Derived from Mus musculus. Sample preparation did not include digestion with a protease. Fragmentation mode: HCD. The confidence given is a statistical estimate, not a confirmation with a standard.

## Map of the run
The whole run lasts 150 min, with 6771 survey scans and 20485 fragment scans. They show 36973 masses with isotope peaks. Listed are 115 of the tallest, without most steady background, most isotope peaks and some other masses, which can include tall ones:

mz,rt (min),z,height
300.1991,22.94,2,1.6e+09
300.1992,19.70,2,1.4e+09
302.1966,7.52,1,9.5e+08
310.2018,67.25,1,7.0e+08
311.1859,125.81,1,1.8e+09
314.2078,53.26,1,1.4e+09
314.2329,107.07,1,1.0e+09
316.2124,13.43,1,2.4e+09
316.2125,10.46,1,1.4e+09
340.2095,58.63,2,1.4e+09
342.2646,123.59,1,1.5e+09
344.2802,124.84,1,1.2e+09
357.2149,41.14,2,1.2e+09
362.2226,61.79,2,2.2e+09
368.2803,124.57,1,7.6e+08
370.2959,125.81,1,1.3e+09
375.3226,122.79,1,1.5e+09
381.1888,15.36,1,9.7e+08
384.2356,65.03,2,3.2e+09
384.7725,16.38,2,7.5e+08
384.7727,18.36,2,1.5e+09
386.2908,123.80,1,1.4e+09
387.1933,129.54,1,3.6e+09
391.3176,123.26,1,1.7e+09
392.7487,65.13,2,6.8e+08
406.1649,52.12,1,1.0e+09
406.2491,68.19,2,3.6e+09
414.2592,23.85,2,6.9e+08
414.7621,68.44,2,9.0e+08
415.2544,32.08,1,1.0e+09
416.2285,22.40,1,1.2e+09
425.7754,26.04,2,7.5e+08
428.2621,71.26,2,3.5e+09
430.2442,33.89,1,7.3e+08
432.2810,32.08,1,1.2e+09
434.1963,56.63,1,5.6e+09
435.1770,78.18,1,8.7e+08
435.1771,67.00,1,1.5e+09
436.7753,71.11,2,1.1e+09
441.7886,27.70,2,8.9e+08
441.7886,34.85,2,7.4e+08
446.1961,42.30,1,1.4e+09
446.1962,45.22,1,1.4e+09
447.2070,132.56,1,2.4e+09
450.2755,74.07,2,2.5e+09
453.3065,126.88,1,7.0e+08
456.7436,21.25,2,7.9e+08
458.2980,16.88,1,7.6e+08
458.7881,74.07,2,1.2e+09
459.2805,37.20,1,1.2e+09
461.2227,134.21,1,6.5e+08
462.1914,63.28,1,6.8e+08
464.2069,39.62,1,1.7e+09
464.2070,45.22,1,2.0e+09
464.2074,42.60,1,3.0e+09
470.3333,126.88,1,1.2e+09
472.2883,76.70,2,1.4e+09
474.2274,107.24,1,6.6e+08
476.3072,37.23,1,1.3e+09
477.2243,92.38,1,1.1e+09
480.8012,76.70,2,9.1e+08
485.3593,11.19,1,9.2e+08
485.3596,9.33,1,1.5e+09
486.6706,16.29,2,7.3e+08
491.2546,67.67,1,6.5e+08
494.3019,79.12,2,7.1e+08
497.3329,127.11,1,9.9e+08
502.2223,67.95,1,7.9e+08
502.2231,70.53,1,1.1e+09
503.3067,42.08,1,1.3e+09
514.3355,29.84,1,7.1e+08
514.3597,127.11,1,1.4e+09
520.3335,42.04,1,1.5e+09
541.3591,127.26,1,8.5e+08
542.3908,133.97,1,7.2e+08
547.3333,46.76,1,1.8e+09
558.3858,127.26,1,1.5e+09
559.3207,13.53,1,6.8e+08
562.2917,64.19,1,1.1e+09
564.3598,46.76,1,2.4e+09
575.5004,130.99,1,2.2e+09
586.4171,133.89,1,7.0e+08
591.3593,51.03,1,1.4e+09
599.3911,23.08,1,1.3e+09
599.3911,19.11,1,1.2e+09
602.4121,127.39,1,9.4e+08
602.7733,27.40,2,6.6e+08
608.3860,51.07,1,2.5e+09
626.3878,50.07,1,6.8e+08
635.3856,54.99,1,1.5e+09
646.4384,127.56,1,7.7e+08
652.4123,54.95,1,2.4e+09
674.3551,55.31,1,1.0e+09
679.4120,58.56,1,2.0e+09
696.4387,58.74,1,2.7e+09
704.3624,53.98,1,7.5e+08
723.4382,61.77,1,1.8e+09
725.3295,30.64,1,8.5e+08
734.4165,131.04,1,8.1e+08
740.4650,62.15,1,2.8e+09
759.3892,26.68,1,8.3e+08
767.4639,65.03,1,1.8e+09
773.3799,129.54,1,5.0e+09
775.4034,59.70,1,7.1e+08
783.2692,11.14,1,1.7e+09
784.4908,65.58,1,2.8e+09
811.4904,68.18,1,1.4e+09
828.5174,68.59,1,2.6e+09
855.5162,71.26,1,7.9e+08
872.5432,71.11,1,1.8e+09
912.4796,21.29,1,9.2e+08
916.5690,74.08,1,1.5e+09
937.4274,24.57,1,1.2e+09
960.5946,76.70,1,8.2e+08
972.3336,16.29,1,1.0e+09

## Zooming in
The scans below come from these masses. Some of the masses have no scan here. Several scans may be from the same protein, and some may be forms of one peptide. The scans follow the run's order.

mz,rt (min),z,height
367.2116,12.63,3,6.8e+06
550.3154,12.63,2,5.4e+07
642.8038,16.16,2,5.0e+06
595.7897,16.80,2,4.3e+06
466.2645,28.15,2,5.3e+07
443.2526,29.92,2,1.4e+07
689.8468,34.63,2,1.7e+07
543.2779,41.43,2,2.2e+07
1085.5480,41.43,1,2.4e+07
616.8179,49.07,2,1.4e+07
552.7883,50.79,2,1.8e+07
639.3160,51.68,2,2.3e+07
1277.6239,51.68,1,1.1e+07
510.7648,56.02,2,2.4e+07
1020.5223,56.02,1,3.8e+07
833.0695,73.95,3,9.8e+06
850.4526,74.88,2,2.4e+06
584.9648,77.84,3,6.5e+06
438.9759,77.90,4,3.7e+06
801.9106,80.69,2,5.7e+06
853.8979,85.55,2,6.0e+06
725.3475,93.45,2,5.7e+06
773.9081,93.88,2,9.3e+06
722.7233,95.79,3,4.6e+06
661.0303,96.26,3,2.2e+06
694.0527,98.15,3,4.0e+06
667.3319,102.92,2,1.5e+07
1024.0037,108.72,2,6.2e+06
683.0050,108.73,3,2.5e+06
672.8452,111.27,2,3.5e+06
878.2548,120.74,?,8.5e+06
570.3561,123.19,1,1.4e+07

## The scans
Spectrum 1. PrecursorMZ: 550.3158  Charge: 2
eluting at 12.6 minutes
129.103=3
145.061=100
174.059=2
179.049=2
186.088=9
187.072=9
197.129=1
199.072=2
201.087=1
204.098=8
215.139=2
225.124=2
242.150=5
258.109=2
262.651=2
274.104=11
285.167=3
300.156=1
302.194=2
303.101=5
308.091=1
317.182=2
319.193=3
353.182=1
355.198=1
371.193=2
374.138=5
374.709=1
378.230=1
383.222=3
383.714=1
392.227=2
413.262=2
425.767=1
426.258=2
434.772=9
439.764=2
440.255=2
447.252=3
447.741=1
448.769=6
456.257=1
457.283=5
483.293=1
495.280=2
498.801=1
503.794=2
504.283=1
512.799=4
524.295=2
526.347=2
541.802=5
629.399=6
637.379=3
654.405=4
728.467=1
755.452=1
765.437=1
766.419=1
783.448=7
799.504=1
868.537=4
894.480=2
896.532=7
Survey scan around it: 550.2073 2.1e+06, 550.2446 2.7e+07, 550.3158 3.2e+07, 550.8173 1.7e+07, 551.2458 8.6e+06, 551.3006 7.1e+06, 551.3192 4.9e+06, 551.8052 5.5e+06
Peptide: RQKLQELQG
ID confidence: confident, 98%
Marked peaks: 186.088 = y2-H2O | 187.072 = y2-NH3 | 204.098 = y2 | 285.167 = b2 | 300.156 = y3-NH3 | 317.182 = y3 | 319.193 = b5-NH3²⁺ | 353.182 = internal LQE-H2O | 371.193 = internal LQE | 383.222 = b6-H2O²⁺ | 383.714 = b6-NH3²⁺ | 392.227 = b6²⁺ | 413.262 = b3 | 439.764 = b7-H2O²⁺ | 440.255 = b7-NH3²⁺ | 448.769 = b7²⁺ | 503.794 = b8-H2O²⁺ | 504.283 = b8-NH3²⁺ | 512.799 = b8²⁺ | 526.347 = b4 | 541.802 = parent-NH3²⁺ | 637.379 = b5-NH3 | 654.405 = b5 | 755.452 = a6 | 765.437 = b6-H2O | 766.419 = b6-NH3 | 783.448 = b6 | 868.537 = a7 | 896.532 = b7

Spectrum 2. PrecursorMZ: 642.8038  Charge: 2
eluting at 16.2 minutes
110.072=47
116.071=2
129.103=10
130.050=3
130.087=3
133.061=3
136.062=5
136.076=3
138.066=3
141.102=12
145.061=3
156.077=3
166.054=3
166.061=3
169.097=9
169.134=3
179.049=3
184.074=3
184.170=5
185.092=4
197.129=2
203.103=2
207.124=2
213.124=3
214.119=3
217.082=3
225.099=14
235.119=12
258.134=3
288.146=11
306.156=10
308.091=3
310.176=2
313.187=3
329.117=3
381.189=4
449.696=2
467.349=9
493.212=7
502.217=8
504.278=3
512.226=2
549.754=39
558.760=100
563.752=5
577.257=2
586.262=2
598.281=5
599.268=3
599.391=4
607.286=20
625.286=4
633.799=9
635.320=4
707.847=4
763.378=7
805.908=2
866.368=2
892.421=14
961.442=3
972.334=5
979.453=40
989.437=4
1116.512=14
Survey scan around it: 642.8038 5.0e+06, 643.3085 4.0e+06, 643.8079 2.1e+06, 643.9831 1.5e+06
Peptide: APHSEQMRESL
ID confidence: confident, 99%
Marked peaks: 110.072 = H immonium | 141.102 = a2 | 169.097 = b2 | 207.124 = internal PH-CO | 217.082 = internal SE | 225.099 = internal HS | 235.119 = internal PH | 288.146 = b3-H2O | 306.156 = b3 | 504.278 = y4 | 549.754 = y9-H2O²⁺ | 558.760 = y9²⁺ | 577.257 = b10²⁺ | 598.281 = y10-H2O²⁺ | 607.286 = y10²⁺ | 633.799 = parent-H2O²⁺ | 635.320 = y5 | 763.378 = y6 | 892.421 = y7 | 961.442 = y8-H2O | 979.453 = y8 | 1116.512 = y9

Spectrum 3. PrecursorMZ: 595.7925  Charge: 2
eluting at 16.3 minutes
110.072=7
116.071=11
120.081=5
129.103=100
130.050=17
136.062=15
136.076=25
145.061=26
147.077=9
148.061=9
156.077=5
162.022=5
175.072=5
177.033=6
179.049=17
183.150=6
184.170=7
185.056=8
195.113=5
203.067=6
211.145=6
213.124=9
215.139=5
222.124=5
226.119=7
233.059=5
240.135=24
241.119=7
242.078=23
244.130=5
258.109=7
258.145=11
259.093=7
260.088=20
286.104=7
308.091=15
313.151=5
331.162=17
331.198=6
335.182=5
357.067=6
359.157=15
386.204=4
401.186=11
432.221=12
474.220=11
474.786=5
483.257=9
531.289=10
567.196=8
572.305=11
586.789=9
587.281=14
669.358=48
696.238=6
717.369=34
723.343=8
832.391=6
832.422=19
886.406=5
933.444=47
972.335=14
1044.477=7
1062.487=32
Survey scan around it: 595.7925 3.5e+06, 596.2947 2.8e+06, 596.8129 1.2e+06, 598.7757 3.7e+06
Peptide: KETDWVRQE
ID confidence: confident, 99%
Marked peaks: 130.050 = y1-H2O | 148.061 = y1 | 240.135 = b2-H2O | 241.119 = b2-NH3 | 258.109 = y2-H2O | 258.145 = b2 | 259.093 = y2-NH3 | 331.198 = a3 | 401.186 = internal DWV | 432.221 = y3 | 474.220 = b4 | 531.289 = y4 | 586.789 = parent-H2O²⁺ | 587.281 = parent-NH3²⁺ | 717.369 = y5 | 832.391 = y6 | 933.444 = y7 | 1044.477 = y8-H2O | 1062.487 = y8

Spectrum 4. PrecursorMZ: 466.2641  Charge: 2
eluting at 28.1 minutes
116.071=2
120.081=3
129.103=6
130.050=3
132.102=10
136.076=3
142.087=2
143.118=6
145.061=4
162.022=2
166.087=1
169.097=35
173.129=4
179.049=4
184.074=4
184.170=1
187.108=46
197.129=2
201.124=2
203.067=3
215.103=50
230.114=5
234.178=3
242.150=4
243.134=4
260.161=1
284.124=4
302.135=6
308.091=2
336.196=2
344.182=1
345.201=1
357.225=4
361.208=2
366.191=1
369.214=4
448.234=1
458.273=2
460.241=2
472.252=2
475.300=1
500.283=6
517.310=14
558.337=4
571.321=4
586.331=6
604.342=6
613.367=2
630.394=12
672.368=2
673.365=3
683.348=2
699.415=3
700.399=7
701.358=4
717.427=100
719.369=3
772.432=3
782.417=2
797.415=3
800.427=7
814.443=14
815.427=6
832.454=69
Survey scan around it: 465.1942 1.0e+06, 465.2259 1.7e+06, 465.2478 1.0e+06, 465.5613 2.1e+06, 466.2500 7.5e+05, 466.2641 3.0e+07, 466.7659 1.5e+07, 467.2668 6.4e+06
Peptide: VDSLRTQL
ID confidence: confident, 99%
Marked peaks: 132.102 = y1 | 173.129 = internal SL-CO | 187.108 = a2 | 201.124 = internal SL | 203.067 = internal DS | 215.103 = b2 | 230.114 = internal TQ | 242.150 = y2-H2O | 243.134 = y2-NH3 | 260.161 = y2 | 284.124 = b3-H2O | 302.135 = b3 | 344.182 = y3-NH3 | 357.225 = internal SLR | 361.208 = y3 | 458.273 = internal SLRT | 472.252 = internal DSLR | 500.283 = y4-NH3 | 517.310 = y4 | 571.321 = b5 | 613.367 = y5-NH3 | 630.394 = y5 | 672.368 = b6 | 699.415 = y6-H2O | 700.399 = y6-NH3 | 717.427 = y6 | 772.432 = a7 | 782.417 = b7-H2O | 800.427 = b7 | 814.443 = y7-H2O | 815.427 = y7-NH3 | 832.454 = y7

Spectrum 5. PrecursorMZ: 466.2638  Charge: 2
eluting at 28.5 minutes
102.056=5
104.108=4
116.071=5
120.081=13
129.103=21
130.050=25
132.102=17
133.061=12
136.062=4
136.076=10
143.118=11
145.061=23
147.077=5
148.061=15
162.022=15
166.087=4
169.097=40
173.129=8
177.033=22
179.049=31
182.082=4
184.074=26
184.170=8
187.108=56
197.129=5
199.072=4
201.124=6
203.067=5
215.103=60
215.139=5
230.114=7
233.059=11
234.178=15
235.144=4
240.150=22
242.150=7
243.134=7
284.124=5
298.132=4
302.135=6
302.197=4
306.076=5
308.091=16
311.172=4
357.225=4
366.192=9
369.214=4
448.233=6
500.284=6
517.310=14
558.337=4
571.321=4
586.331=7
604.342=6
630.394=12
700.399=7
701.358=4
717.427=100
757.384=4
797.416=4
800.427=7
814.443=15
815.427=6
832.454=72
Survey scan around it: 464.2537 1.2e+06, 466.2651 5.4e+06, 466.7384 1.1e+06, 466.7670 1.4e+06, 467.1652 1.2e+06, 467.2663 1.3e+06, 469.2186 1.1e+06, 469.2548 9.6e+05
The same precursor as scan 4 and at about the same time. The peaks in common include scan 4's b3, b5, b7, y1, y4, y5, y6 and y7.
Peptide: VDSLRTQL
ID confidence: confident, 99%
Marked peaks: 132.102 = y1 | 173.129 = internal SL-CO | 187.108 = a2 | 201.124 = internal SL | 203.067 = internal DS | 215.103 = b2 | 230.114 = internal TQ | 242.150 = y2-H2O | 243.134 = y2-NH3 | 284.124 = b3-H2O | 302.135 = b3 | 357.225 = internal SLR | 500.284 = y4-NH3 | 517.310 = y4 | 571.321 = b5 | 630.394 = y5 | 700.399 = y6-NH3 | 717.427 = y6 | 800.427 = b7 | 814.443 = y7-H2O | 815.427 = y7-NH3 | 832.454 = y7

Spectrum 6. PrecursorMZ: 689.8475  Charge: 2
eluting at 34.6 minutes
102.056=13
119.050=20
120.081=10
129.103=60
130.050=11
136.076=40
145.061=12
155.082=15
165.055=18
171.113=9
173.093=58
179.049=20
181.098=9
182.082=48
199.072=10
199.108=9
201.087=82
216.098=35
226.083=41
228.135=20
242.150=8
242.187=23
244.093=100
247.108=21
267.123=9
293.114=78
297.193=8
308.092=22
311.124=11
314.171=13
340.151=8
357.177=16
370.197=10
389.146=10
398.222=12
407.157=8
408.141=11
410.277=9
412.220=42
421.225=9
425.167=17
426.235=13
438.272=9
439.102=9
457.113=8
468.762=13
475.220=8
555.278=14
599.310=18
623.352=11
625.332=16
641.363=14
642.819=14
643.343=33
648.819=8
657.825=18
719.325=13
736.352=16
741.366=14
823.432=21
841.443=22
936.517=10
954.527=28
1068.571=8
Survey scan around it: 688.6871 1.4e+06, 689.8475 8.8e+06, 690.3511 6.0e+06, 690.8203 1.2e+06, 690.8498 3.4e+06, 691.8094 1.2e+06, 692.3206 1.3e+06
Peptide: AELKSNPTLNEY
ID confidence: confident, 99%
Marked peaks: 102.056 = E immonium | 136.076 = Y immonium | 171.113 = internal PT-CO | 173.093 = a2 | 181.098 = internal PT-H2O | 182.082 = y1 | 199.108 = internal PT | 201.087 = b2 | 216.098 = internal NE-CO | 226.083 = internal NE-H2O | 228.135 = internal LN | 242.187 = internal LK | 244.093 = internal NE | 293.114 = y2-H2O | 311.124 = y2 | 314.171 = b3 | 357.177 = internal LNE | 407.157 = y3-H2O | 408.141 = y3-NH3 | 412.220 = b8-H2O²⁺ | 421.225 = b8²⁺ | 425.167 = y3 | 426.235 = internal NPTL | 468.762 = b9-H2O²⁺ | 555.278 = internal PTLNE | 599.310 = b11²⁺ | 625.332 = b6-H2O | 643.343 = b6 | 719.325 = y6-NH3 | 736.352 = y6 | 823.432 = b8-H2O | 841.443 = b8 | 936.517 = b9-H2O | 954.527 = b9 | 1068.571 = b10

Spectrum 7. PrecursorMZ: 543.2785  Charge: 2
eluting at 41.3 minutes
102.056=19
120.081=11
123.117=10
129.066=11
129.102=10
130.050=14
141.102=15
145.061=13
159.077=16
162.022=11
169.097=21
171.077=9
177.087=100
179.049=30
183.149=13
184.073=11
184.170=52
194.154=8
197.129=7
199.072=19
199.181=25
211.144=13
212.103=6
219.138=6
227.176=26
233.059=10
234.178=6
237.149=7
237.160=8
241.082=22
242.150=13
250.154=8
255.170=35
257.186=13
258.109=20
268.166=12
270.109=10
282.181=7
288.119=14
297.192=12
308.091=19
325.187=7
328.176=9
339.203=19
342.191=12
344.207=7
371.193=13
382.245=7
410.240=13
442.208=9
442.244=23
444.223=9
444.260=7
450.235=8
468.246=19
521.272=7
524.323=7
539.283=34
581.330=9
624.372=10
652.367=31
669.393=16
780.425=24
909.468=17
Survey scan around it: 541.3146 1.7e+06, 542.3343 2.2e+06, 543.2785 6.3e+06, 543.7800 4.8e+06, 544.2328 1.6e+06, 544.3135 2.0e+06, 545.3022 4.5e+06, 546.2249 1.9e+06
Peptide: APLGAELQESA
ID confidence: confident, 99%
Marked peaks: 102.056 = E immonium | 141.102 = a2 | 159.077 = y2-H2O | 169.097 = b2 | 177.087 = y2 | 242.150 = internal LGA | 258.109 = internal GAE | 268.166 = internal PLG | 282.181 = b3 | 288.119 = y3-H2O | 339.203 = b4 | 371.193 = internal ELQ | 382.245 = a5 | 410.240 = b5 | 468.246 = internal PLGAE | 521.272 = b6-H2O | 539.283 = b6 | 581.330 = internal PLGAEL | 624.372 = a7 | 652.367 = b7 | 780.425 = b8 | 909.468 = b9

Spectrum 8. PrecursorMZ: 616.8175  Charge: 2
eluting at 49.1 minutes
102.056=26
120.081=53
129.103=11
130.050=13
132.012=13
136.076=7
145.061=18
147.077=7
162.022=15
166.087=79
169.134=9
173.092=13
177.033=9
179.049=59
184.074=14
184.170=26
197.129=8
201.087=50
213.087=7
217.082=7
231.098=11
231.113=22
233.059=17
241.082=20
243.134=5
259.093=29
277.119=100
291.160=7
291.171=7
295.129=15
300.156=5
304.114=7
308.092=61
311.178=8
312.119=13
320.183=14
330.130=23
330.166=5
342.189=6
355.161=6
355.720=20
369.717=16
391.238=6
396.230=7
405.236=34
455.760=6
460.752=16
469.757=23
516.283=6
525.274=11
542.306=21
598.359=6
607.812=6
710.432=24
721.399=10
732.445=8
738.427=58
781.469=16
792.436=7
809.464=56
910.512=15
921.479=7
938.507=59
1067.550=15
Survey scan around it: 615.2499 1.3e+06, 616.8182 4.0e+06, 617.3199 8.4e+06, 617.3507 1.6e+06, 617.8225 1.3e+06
Peptide: QGRLSPVAEEF
ID confidence: confident, 99%
Marked peaks: 102.056 = E immonium | 120.081 = F immonium | 166.087 = y1 | 169.134 = internal PV-CO | 173.092 = internal AE-CO | 197.129 = internal PV | 201.087 = internal AE | 231.098 = internal EE-CO | 241.082 = internal EE-H2O | 259.093 = internal EE | 277.119 = y2-H2O | 295.129 = y2 | 300.156 = internal VAE | 311.178 = b6-H2O²⁺ | 312.119 = internal AEE-H2O | 320.183 = b6²⁺ | 330.130 = internal AEE | 342.189 = b3 | 369.717 = b7²⁺ | 396.230 = b8-H2O²⁺ | 405.236 = b8²⁺ | 460.752 = b9-H2O²⁺ | 469.757 = b9²⁺ | 525.274 = b5-NH3 | 542.306 = b5 | 607.812 = parent-H2O²⁺ | 710.432 = a7 | 721.399 = b7-NH3 | 738.427 = b7 | 781.469 = a8 | 792.436 = b8-NH3 | 809.464 = b8 | 910.512 = a9 | 921.479 = b9-NH3 | 938.507 = b9 | 1067.550 = b10

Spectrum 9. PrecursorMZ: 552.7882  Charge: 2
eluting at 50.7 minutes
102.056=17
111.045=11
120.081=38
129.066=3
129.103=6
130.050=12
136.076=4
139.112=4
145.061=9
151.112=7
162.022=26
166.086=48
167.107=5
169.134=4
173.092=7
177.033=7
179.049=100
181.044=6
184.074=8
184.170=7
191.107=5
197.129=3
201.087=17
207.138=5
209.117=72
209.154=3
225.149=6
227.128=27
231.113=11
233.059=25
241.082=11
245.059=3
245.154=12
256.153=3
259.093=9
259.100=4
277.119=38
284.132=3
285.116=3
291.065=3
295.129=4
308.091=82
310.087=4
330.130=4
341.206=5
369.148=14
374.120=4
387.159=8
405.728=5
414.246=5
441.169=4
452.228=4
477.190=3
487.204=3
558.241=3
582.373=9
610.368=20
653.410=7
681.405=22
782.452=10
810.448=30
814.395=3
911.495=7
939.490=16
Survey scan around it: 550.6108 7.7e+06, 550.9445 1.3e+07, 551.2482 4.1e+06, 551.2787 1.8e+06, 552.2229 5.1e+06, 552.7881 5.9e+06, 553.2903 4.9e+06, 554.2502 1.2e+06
Relative to scan 8, the neutral mass is about 128.06 Da lighter. Shared peaks include scan 8's y1 and y2. Moved by the same mass, divided by the ion's charge: that scan's b5 to 414.246 (b4 here), b6²⁺ to 256.153 (b5²⁺ here), b7 to 610.368 (b6 here), b8 to 681.405 (b7 here), b8²⁺ to 341.206 (b7²⁺ here).
Peptide: GRLSPVAEEF
ID confidence: confident, 99%
Marked peaks: 102.056 = E immonium | 120.081 = F immonium | 166.086 = y1 | 256.153 = b5²⁺ | 277.119 = y2-H2O | 295.129 = y2 | 330.130 = internal AEE | 341.206 = b7²⁺ | 405.728 = b8²⁺ | 414.246 = b4 | 582.373 = a6 | 610.368 = b6 | 653.410 = a7 | 681.405 = b7 | 782.452 = a8 | 810.448 = b8 | 911.495 = a9 | 939.490 = b9

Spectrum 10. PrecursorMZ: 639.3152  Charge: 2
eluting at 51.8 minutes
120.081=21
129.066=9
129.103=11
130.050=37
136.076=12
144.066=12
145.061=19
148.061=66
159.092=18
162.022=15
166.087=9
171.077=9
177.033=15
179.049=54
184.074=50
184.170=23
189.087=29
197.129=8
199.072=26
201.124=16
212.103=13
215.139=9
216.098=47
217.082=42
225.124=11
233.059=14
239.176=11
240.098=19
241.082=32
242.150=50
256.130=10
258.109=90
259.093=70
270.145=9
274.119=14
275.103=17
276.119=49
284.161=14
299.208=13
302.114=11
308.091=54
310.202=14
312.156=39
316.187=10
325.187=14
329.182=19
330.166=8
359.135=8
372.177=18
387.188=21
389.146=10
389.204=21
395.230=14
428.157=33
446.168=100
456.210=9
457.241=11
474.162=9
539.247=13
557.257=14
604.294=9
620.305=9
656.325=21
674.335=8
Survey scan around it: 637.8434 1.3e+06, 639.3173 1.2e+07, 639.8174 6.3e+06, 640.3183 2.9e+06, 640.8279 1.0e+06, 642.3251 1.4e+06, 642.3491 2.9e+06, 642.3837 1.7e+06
Peptide: DTLGSTVSQLQE
ID confidence: confident, 99%
Marked peaks: 130.050 = y1-H2O | 148.061 = y1 | 189.087 = a2 | 199.072 = b2-H2O | 217.082 = b2 | 258.109 = y2-H2O | 259.093 = y2-NH3 | 276.119 = y2 | 312.156 = b3-H2O | 329.182 = internal SQL | 330.166 = b3 | 372.177 = y3-NH3 | 387.188 = b4 | 389.204 = y3 | 456.210 = b5-H2O | 457.241 = internal SQLQ | 557.257 = b6-H2O | 604.294 = y5 | 656.325 = b7-H2O | 674.335 = b7

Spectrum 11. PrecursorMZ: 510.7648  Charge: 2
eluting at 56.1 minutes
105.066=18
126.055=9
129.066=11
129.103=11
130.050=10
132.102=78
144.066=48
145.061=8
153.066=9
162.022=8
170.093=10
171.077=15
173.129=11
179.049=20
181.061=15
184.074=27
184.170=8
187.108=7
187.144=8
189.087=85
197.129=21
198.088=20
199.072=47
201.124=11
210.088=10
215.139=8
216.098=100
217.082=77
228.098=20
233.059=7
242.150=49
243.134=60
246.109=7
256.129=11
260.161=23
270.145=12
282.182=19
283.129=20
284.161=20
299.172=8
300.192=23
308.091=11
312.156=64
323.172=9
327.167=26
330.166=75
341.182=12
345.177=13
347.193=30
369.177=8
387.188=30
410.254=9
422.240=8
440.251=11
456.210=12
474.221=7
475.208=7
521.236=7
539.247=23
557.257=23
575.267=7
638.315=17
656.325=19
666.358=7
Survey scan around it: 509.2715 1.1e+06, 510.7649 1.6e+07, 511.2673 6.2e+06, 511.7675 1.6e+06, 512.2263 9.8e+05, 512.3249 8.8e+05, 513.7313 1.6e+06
Against scan 10, this peptide measures about 257.10 Da lighter. The peaks in common include scan 10's b2, b3 and b4. Moved by the same mass: scan 10's y3 to 132.102 (y1 here), y5 to 347.193 (y3 here).
Peptide: DTLGSTVSQL
ID confidence: confident, 99%
Marked peaks: 132.102 = y1 | 145.061 = internal GS | 173.129 = internal TV-CO | 187.108 = internal VS | 187.144 = internal TL-CO | 189.087 = a2 | 197.129 = internal TL-H2O | 198.088 = internal SQ-H2O | 199.072 = b2-H2O | 201.124 = internal TV | 215.139 = internal TL | 216.098 = internal SQ | 217.082 = b2 | 228.098 = internal GST-H2O | 242.150 = y2-H2O | 243.134 = y2-NH3 | 246.109 = internal GST | 260.161 = y2 | 312.156 = b3-H2O | 330.166 = b3 | 345.177 = internal GSTV | 347.193 = y3 | 369.177 = b4-H2O | 387.188 = b4 | 456.210 = b5-H2O | 474.221 = b5 | 557.257 = b6-H2O | 575.267 = b6 | 656.325 = b7-H2O

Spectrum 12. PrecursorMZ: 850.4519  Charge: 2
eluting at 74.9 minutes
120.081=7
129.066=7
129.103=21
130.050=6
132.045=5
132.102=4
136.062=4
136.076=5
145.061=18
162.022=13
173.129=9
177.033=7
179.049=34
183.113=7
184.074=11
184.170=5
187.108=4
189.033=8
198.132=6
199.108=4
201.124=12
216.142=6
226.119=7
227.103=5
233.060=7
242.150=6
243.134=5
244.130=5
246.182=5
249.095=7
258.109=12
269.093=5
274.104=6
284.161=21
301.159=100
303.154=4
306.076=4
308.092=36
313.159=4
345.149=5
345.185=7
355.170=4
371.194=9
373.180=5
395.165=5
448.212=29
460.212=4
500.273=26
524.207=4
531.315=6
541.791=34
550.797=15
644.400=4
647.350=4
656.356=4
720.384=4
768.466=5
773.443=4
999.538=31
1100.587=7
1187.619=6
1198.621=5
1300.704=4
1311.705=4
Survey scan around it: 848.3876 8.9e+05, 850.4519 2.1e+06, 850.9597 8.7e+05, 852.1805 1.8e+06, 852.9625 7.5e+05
Peptide: GAELQESARQKLQEL
ID confidence: fairly confident, 90%
Marked peaks: 129.066 = b2 | 132.102 = y1 | 243.134 = y2-H2O | 258.109 = b3 | 371.194 = b4 | 647.350 = b12-H2O²⁺ | 656.356 = b12²⁺ | 720.384 = b13²⁺ | 1198.621 = b11 | 1311.705 = b12

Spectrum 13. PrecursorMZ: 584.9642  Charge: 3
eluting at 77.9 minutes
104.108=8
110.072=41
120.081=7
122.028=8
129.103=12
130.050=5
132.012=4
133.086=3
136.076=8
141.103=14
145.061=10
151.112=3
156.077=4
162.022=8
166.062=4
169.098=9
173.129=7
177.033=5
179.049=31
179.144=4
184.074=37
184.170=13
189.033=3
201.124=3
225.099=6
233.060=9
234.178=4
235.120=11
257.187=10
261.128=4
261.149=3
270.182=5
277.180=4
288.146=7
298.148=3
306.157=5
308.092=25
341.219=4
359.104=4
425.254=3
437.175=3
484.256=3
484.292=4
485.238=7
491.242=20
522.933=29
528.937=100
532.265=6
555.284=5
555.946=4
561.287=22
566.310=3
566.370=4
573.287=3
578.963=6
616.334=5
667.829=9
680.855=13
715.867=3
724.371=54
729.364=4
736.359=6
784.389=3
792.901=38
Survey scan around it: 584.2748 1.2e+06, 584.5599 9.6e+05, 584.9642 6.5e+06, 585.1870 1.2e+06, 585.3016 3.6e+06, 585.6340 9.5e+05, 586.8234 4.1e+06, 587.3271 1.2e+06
Relative to scan 2, this peptide measures about 468.28 Da heavier. The peaks in common include scan 2's b2 and b3. Shifted by that mass, divided by the ion's charge: that scan's y9²⁺ to 792.901 (y13²⁺ here).
Peptide: APHSEQMRESLAQRL
ID confidence: fairly confident, 90%
Marked peaks: 110.072 = H immonium | 141.103 = a2 | 169.098 = b2 | 288.146 = b3-H2O | 306.157 = b3 | 528.937 = y13³⁺ | 561.287 = y14³⁺ | 578.963 = parent-H2O³⁺ | 616.334 = y10²⁺ | 680.855 = y11²⁺ | 724.371 = y12²⁺ | 784.389 = y13-NH3²⁺ | 792.901 = y13²⁺

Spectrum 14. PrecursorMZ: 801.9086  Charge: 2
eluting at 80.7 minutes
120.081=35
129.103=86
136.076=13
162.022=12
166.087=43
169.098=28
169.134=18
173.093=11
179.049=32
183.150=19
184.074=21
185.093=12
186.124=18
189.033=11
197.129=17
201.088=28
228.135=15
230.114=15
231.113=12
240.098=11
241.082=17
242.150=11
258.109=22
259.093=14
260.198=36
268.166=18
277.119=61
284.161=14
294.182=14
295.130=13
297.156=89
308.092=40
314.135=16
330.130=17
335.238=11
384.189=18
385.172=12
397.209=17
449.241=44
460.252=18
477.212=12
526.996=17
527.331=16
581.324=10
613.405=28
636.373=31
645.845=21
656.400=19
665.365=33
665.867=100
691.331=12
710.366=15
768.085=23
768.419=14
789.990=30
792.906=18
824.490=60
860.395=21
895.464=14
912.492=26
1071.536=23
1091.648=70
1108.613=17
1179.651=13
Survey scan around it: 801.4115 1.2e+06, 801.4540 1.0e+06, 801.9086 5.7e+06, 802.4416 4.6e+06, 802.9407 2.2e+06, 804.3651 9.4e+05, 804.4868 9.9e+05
Against scan 8, this peptide measures about 370.18 Da heavier. Shared peaks include scan 8's y1 and y2. Moved by the same mass: scan 8's b5 to 912.492 (b8 here), b7 to 1108.613 (b10 here), b8 to 1179.651 (b11 here).
Peptide: QELQGRLSPVAEEF
ID confidence: fairly confident, 90%
Marked peaks: 120.081 = F immonium | 166.087 = y1 | 230.114 = a2 | 240.098 = b2-H2O | 241.082 = b2-NH3 | 258.109 = b2 | 268.166 = internal PVA | 277.119 = y2-H2O | 284.161 = internal SPV | 295.130 = y2 | 330.130 = internal AEE | 397.209 = internal PVAE | 581.324 = b11-H2O²⁺ | 645.845 = b12-H2O²⁺ | 691.331 = y6 | 710.366 = b13-H2O²⁺ | 792.906 = parent-H2O²⁺ | 895.464 = b8-NH3 | 912.492 = b8 | 1108.613 = b10 | 1179.651 = b11

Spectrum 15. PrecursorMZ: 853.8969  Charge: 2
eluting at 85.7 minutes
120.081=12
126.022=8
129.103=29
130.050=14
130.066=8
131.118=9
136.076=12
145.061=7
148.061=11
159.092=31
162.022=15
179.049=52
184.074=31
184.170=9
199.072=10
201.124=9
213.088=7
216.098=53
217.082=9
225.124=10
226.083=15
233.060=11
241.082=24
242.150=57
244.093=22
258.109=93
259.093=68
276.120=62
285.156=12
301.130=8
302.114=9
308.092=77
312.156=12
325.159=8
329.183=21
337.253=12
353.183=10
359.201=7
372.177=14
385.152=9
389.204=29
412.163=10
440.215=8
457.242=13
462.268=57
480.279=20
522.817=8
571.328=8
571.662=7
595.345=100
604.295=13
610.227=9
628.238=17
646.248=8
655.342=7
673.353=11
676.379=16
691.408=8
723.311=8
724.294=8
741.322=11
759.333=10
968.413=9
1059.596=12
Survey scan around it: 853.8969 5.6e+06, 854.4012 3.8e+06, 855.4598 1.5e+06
Relative to scan 10, the neutral mass is about 429.16 Da heavier. Recurring here: scan 10's y1, y2, y3 and y5. Shifted by that mass: scan 10's b2 to 646.248 (b5 here), b3 to 759.333 (b6 here).
Peptide: ENWDTLGSTVSQLQE
ID confidence: confident, 99%
Marked peaks: 130.050 = y1-H2O | 148.061 = y1 | 159.092 = W immonium | 216.098 = a2 | 226.083 = b2-H2O | 244.093 = b2 | 258.109 = y2-H2O | 259.093 = y2-NH3 | 276.120 = y2 | 329.183 = internal SQL | 372.177 = y3-NH3 | 389.204 = y3 | 412.163 = b3-H2O | 457.242 = internal SQLQ | 604.295 = y5 | 628.238 = b5-H2O | 646.248 = b5 | 741.322 = b6-H2O | 759.333 = b6

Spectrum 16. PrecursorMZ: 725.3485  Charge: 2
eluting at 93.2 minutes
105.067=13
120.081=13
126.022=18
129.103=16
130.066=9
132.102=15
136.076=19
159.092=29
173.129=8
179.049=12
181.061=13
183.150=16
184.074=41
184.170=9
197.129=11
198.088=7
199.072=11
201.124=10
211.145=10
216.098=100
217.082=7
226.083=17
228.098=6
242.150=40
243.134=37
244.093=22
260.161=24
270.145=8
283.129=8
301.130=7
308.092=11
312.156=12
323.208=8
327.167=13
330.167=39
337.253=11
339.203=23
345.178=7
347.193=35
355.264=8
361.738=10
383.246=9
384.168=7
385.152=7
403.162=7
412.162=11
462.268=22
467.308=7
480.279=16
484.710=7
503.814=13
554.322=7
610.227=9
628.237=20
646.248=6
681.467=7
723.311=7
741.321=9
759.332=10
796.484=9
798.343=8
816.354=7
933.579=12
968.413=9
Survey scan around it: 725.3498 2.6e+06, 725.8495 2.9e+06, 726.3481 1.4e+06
Relative to scan 15, the neutral mass is about 257.10 Da lighter. Shared peaks include that scan's b2, b5 and b6. Shifted by that mass: scan 15's y3 to 132.102 (y1 here), y5 to 347.193 (y3 here).
Peptide: ENWDTLGSTVSQL
ID confidence: confident, 99%
Marked peaks: 132.102 = y1 | 159.092 = W immonium | 173.129 = internal TV-CO | 199.072 = internal DT-H2O | 201.124 = internal TV | 216.098 = a2 | 217.082 = internal DT | 226.083 = b2-H2O | 242.150 = y2-H2O | 243.134 = y2-NH3 | 244.093 = b2 | 260.161 = y2 | 301.130 = internal NW | 330.167 = y3-NH3 | 345.178 = internal GSTV | 347.193 = y3 | 385.152 = internal WDT-H2O | 403.162 = internal WDT | 412.162 = b3-H2O | 628.237 = b5-H2O | 646.248 = b5 | 741.321 = b6-H2O | 759.332 = b6 | 798.343 = b7-H2O | 816.354 = b7

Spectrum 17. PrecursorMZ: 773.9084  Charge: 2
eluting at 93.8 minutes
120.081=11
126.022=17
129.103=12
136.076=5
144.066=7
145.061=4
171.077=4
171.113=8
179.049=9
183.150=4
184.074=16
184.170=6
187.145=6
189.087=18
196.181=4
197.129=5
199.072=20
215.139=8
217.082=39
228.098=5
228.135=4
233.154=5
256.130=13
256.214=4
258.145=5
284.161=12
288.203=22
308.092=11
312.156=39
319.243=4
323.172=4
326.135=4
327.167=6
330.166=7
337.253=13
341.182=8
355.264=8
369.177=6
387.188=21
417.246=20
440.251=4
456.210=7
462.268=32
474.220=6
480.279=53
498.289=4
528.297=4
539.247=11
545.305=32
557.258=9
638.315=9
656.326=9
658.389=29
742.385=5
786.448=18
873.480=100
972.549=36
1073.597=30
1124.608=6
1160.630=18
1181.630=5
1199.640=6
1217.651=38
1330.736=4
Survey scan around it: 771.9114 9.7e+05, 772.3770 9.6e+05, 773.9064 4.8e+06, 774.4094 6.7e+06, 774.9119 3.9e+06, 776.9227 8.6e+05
Against scan 10, the neutral mass is about 269.19 Da heavier. The peaks in common include scan 10's b2, b3 and b4. Moved by the same mass: that scan's y1 to 417.246 (y3 here), y2 to 545.305 (y4 here), y3 to 658.389 (y5 here), y5 to 873.480 (y7 here).
Peptide: DTLGSTVSQLQERL
ID confidence: confident, 99%
Marked peaks: 145.061 = internal GS | 171.113 = internal LG | 187.145 = internal TL-CO | 189.087 = a2 | 197.129 = internal TL-H2O | 199.072 = b2-H2O | 215.139 = internal TL | 217.082 = b2 | 258.145 = internal LGS | 288.203 = y2 | 312.156 = b3-H2O | 330.166 = b3 | 369.177 = b4-H2O | 387.188 = b4 | 417.246 = y3 | 456.210 = b5-H2O | 474.220 = b5 | 528.297 = y9-H2O²⁺ | 545.305 = y4 | 557.258 = b6-H2O | 656.326 = b7-H2O | 658.389 = y5 | 786.448 = y6 | 873.480 = y7 | 972.549 = y8 | 1073.597 = y9 | 1160.630 = y10 | 1199.640 = y11-H2O | 1217.651 = y11 | 1330.736 = y12

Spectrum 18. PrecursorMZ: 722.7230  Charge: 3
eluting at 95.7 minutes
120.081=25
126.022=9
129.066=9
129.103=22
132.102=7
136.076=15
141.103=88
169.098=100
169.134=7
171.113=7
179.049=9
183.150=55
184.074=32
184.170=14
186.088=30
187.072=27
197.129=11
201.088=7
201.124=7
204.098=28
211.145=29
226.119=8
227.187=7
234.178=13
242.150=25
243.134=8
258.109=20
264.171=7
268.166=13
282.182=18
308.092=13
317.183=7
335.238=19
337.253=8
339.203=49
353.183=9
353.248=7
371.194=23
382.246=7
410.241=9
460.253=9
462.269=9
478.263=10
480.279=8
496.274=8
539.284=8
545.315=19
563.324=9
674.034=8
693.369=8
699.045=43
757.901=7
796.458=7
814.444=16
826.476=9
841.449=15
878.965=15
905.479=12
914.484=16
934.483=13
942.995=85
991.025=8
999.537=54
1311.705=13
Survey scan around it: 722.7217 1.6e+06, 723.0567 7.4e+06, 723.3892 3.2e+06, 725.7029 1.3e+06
Relative to scan 7, this peptide measures about 1080.60 Da heavier. The peaks in common include that scan's b2, b3, b4, b5 and b6.
Peptide: APLGAELQESARQKLQELQG
ID confidence: fairly confident, 90%
Marked peaks: 129.066 = internal GA | 141.103 = a2 | 169.098 = b2 | 171.113 = internal LG | 183.150 = internal PL-CO | 186.088 = y2-H2O | 187.072 = y2-NH3 | 201.088 = internal AE | 204.098 = y2 | 211.145 = internal PL | 242.150 = internal LQ | 243.134 = internal EL | 258.109 = internal QE | 264.171 = b3-H2O | 268.166 = internal PLG | 282.182 = b3 | 317.183 = y3 | 339.203 = b4 | 353.183 = internal ELQ-H2O | 371.194 = internal ELQ | 382.246 = a5 | 410.241 = b5 | 539.284 = b6 | 699.045 = y19³⁺ | 757.901 = y13²⁺ | 814.444 = y14²⁺ | 878.965 = y15²⁺ | 905.479 = y16-H2O²⁺ | 914.484 = y16²⁺ | 934.483 = y17-NH3²⁺ | 942.995 = y17²⁺ | 991.025 = y18-NH3²⁺ | 999.537 = y18²⁺

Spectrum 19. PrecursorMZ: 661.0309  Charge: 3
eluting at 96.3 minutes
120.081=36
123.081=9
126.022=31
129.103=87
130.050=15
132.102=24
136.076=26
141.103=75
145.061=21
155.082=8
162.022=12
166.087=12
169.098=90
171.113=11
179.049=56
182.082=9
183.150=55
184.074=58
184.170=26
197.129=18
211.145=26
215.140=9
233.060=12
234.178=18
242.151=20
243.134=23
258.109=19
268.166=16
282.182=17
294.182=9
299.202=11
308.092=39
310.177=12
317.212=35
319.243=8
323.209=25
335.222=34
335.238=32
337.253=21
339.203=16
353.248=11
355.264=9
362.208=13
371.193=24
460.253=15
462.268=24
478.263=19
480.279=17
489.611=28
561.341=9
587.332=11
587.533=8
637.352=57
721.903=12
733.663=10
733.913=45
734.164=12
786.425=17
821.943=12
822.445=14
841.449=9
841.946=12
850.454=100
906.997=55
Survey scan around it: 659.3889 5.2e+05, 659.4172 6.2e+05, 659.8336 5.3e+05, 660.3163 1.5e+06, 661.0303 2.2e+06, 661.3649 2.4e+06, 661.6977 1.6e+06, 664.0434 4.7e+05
Compared with scan 18, this peptide measures about 185.08 Da lighter. The peaks in common include scan 18's b2, b3 and b4. Moved by the same mass, divided by the ion's charge: scan 18's y3 to 132.102 (y1 here), y14²⁺ to 721.903 (y12²⁺ here), y15²⁺ to 786.425 (y13²⁺ here), y16²⁺ to 821.943 (y14²⁺ here), y17²⁺ to 850.454 (y15²⁺ here).
Peptide: APLGAELQESARQKLQEL
ID confidence: fairly confident, 90%
Marked peaks: 132.102 = y1 | 141.103 = a2 | 169.098 = b2 | 242.151 = internal LGA | 243.134 = y2-H2O | 258.109 = internal GAE | 268.166 = internal PLG | 282.182 = b3 | 339.203 = b4 | 371.193 = y3-H2O | 637.352 = y17³⁺ | 721.903 = y12²⁺ | 786.425 = y13²⁺ | 821.943 = y14²⁺ | 822.445 = y14²⁺ iso1 | 841.449 = y15-H2O²⁺ | 841.946 = y15-NH3²⁺ | 850.454 = y15²⁺ | 906.997 = y16²⁺

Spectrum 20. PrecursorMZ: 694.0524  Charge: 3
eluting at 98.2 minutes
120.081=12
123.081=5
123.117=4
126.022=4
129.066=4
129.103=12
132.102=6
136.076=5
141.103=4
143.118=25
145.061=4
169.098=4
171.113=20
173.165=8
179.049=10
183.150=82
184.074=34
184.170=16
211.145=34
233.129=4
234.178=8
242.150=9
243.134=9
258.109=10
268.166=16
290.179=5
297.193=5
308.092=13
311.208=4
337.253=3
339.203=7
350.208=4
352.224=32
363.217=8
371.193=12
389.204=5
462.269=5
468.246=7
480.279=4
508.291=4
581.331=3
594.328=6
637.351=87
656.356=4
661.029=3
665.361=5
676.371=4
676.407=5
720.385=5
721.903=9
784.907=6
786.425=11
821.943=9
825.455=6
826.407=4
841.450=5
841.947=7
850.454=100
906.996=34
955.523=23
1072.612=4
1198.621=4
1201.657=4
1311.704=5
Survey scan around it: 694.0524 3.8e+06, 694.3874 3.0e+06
Compared with scan 19, this peptide measures about 99.06 Da heavier. Shared peaks include that scan's y1, y12²⁺, y13²⁺, y14²⁺, y15²⁺, y16²⁺ and y17³⁺. Moved by the same mass: scan 19's b2 to 268.166 (b3 here).
Peptide: VAPLGAELQESARQKLQEL
ID confidence: confident, 99%
Marked peaks: 132.102 = y1 | 143.118 = a2 | 171.113 = b2 | 242.150 = internal LGA | 243.134 = y2-H2O | 258.109 = internal GAE | 268.166 = b3 | 339.203 = internal APLG | 371.193 = y3-H2O | 389.204 = y3 | 468.246 = internal PLGAE | 581.331 = internal PLGAEL | 637.351 = y17³⁺ | 656.356 = y11-H2O²⁺ | 661.029 = y18³⁺ | 665.361 = y11²⁺ | 721.903 = y12²⁺ | 786.425 = y13²⁺ | 821.943 = y14²⁺ | 841.450 = y15-H2O²⁺ | 841.947 = y15-NH3²⁺ | 850.454 = y15²⁺ | 906.996 = y16²⁺ | 955.523 = y17²⁺ | 1072.612 = y9 | 1201.657 = y10 | 1311.704 = y11-H2O

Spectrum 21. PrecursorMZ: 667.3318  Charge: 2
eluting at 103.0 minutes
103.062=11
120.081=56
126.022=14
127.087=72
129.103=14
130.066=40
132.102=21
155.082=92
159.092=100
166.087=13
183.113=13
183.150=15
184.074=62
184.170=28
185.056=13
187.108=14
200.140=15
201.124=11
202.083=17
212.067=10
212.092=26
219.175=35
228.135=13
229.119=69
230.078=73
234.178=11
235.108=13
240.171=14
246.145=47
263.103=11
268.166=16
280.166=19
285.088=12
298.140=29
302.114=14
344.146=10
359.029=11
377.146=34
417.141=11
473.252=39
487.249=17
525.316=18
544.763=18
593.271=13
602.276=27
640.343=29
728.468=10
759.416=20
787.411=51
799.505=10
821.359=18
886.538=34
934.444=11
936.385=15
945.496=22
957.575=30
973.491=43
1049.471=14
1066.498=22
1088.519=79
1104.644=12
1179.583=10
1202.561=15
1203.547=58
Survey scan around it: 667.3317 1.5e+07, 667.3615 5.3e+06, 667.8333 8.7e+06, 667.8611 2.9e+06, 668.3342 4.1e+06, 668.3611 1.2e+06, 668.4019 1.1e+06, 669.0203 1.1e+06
Peptide: GPLTRDFWDNL
ID confidence: confident, 99%
Marked peaks: 120.081 = F immonium | 127.087 = a2 | 132.102 = y1 | 155.082 = b2 | 159.092 = W immonium | 228.135 = y2-H2O | 229.119 = y2-NH3 | 235.108 = internal DF-CO | 240.171 = a3 | 246.145 = y2 | 263.103 = internal DF | 268.166 = b3 | 302.114 = internal WD | 344.146 = y3-NH3 | 487.249 = b8²⁺ | 525.316 = b5 | 544.763 = b9²⁺ | 593.271 = b10-NH3²⁺ | 640.343 = b6 | 759.416 = a7 | 787.411 = b7 | 945.496 = a8 | 973.491 = b8 | 1049.471 = y8-NH3 | 1066.498 = y8 | 1088.519 = b9 | 1179.583 = y9 | 1202.561 = b10
Likely also present: NDFASAVRILEV (2+), giving 230.078 = b2 | 377.146 = b3 | 728.468 = y6 | 799.505 = y7 | 886.538 = y8 | 957.575 = y9 | 1104.644 = y10

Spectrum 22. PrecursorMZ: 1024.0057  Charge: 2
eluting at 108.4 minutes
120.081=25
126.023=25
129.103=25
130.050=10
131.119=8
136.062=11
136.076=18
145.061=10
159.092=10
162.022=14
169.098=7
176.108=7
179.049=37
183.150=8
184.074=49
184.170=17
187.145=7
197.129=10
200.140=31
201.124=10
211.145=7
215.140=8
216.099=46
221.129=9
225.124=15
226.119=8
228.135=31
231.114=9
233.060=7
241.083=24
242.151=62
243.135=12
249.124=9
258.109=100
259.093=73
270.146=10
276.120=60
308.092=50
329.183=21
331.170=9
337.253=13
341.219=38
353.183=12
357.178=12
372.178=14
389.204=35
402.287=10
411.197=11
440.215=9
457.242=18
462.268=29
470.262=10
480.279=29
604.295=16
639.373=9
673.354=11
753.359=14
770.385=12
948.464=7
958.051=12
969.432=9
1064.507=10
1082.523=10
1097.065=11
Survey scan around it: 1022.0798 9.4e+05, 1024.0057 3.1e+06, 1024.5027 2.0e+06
Compared with scan 15, this peptide measures about 340.22 Da heavier. Shared peaks include scan 15's y2, y3 and y5.
Peptide: NLLENWDTLGSTVSQLQE
ID confidence: fairly confident, 90%
Marked peaks: 130.050 = y1-H2O | 159.092 = W immonium | 200.140 = a2 | 228.135 = b2 | 258.109 = y2-H2O | 259.093 = y2-NH3 | 276.120 = y2 | 329.183 = internal SQL | 341.219 = b3 | 357.178 = internal LEN | 372.178 = y3-NH3 | 389.204 = y3 | 457.242 = internal SQLQ | 470.262 = b4 | 604.295 = y5 | 753.359 = b6-NH3 | 770.385 = b6 | 948.464 = y9 | 969.432 = b8-NH3 | 1082.523 = b9-NH3

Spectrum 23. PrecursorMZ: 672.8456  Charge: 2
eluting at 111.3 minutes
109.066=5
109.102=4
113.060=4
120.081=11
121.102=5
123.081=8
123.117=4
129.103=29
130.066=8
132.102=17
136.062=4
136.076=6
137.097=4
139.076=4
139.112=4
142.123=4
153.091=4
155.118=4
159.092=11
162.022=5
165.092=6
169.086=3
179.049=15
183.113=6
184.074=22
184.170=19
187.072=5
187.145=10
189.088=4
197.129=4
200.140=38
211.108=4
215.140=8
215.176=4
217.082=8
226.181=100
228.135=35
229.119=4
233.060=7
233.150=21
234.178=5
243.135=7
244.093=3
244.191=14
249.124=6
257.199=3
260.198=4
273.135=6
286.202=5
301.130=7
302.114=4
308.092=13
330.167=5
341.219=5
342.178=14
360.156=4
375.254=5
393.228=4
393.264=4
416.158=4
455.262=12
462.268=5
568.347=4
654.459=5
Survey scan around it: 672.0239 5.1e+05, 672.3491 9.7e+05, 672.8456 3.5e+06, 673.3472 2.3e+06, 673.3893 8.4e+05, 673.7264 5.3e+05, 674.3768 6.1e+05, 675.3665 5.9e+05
Peptide: NLNLLENWDTL
ID confidence: fairly confident, 95%
Marked peaks: 132.102 = y1 | 159.092 = W immonium | 200.140 = a2 | 211.108 = b2-NH3 | 215.140 = y2-H2O | 228.135 = b2 | 233.150 = y2 | 330.167 = y3-H2O | 341.219 = internal LNL | 342.178 = b3 | 416.158 = internal NWD | 455.262 = b4 | 568.347 = b5

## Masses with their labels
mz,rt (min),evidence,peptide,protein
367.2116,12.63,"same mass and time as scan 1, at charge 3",RQKLQELQG,Apoa1
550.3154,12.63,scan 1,RQKLQELQG,Apoa1
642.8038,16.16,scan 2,APHSEQMRESL,Apoa1
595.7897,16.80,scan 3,KETDWVRQE,Apoa1
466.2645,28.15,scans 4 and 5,VDSLRTQL,Apoa1
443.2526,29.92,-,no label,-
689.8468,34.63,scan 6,AELKSNPTLNEY,Apoa1
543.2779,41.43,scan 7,APLGAELQESA,Apoa1
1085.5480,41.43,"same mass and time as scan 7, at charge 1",APLGAELQESA,Apoa1
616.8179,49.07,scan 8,QGRLSPVAEEF,Apoa1
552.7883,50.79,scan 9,GRLSPVAEEF,Apoa1
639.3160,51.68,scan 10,DTLGSTVSQLQE,Apoa1
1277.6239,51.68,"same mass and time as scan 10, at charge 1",DTLGSTVSQLQE,Apoa1
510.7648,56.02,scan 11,DTLGSTVSQL,Apoa1
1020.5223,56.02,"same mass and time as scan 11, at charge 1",DTLGSTVSQL,Apoa1
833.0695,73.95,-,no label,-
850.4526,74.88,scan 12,GAELQESARQKLQEL,Apoa1
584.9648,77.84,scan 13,APHSEQMRESLAQRL,Apoa1
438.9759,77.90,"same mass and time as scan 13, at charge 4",APHSEQMRESLAQRL,Apoa1
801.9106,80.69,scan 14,QELQGRLSPVAEEF,Apoa1
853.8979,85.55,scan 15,ENWDTLGSTVSQLQE,Apoa1
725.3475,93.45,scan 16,ENWDTLGSTVSQL,Apoa1
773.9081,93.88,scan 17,DTLGSTVSQLQERL,Apoa1
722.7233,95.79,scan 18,APLGAELQESARQKLQELQG,Apoa1
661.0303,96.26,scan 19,APLGAELQESARQKLQEL,Apoa1
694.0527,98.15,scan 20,VAPLGAELQESARQKLQEL,Apoa1
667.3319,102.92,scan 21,GPLTRDFWDNL,Apoa1
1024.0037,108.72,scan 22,NLLENWDTLGSTVSQLQE,Apoa1
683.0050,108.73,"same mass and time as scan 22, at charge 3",NLLENWDTLGSTVSQLQE,Apoa1
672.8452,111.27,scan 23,NLNLLENWDTL,Apoa1
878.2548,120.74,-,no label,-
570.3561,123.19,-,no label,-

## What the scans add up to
- Scans 1, 2, 3, 4, 5, 6, 7, 8, 9, 10, 11, 12, 13, 14, 15, 16, 17, 18, 19, 20, 21, 22 and 23: 22 peptides of Apolipoprotein A-I (Apoa1, Q00623). These scans cover residues 66-98, 100-108, 142-171 and 179-213 of its 264 residues.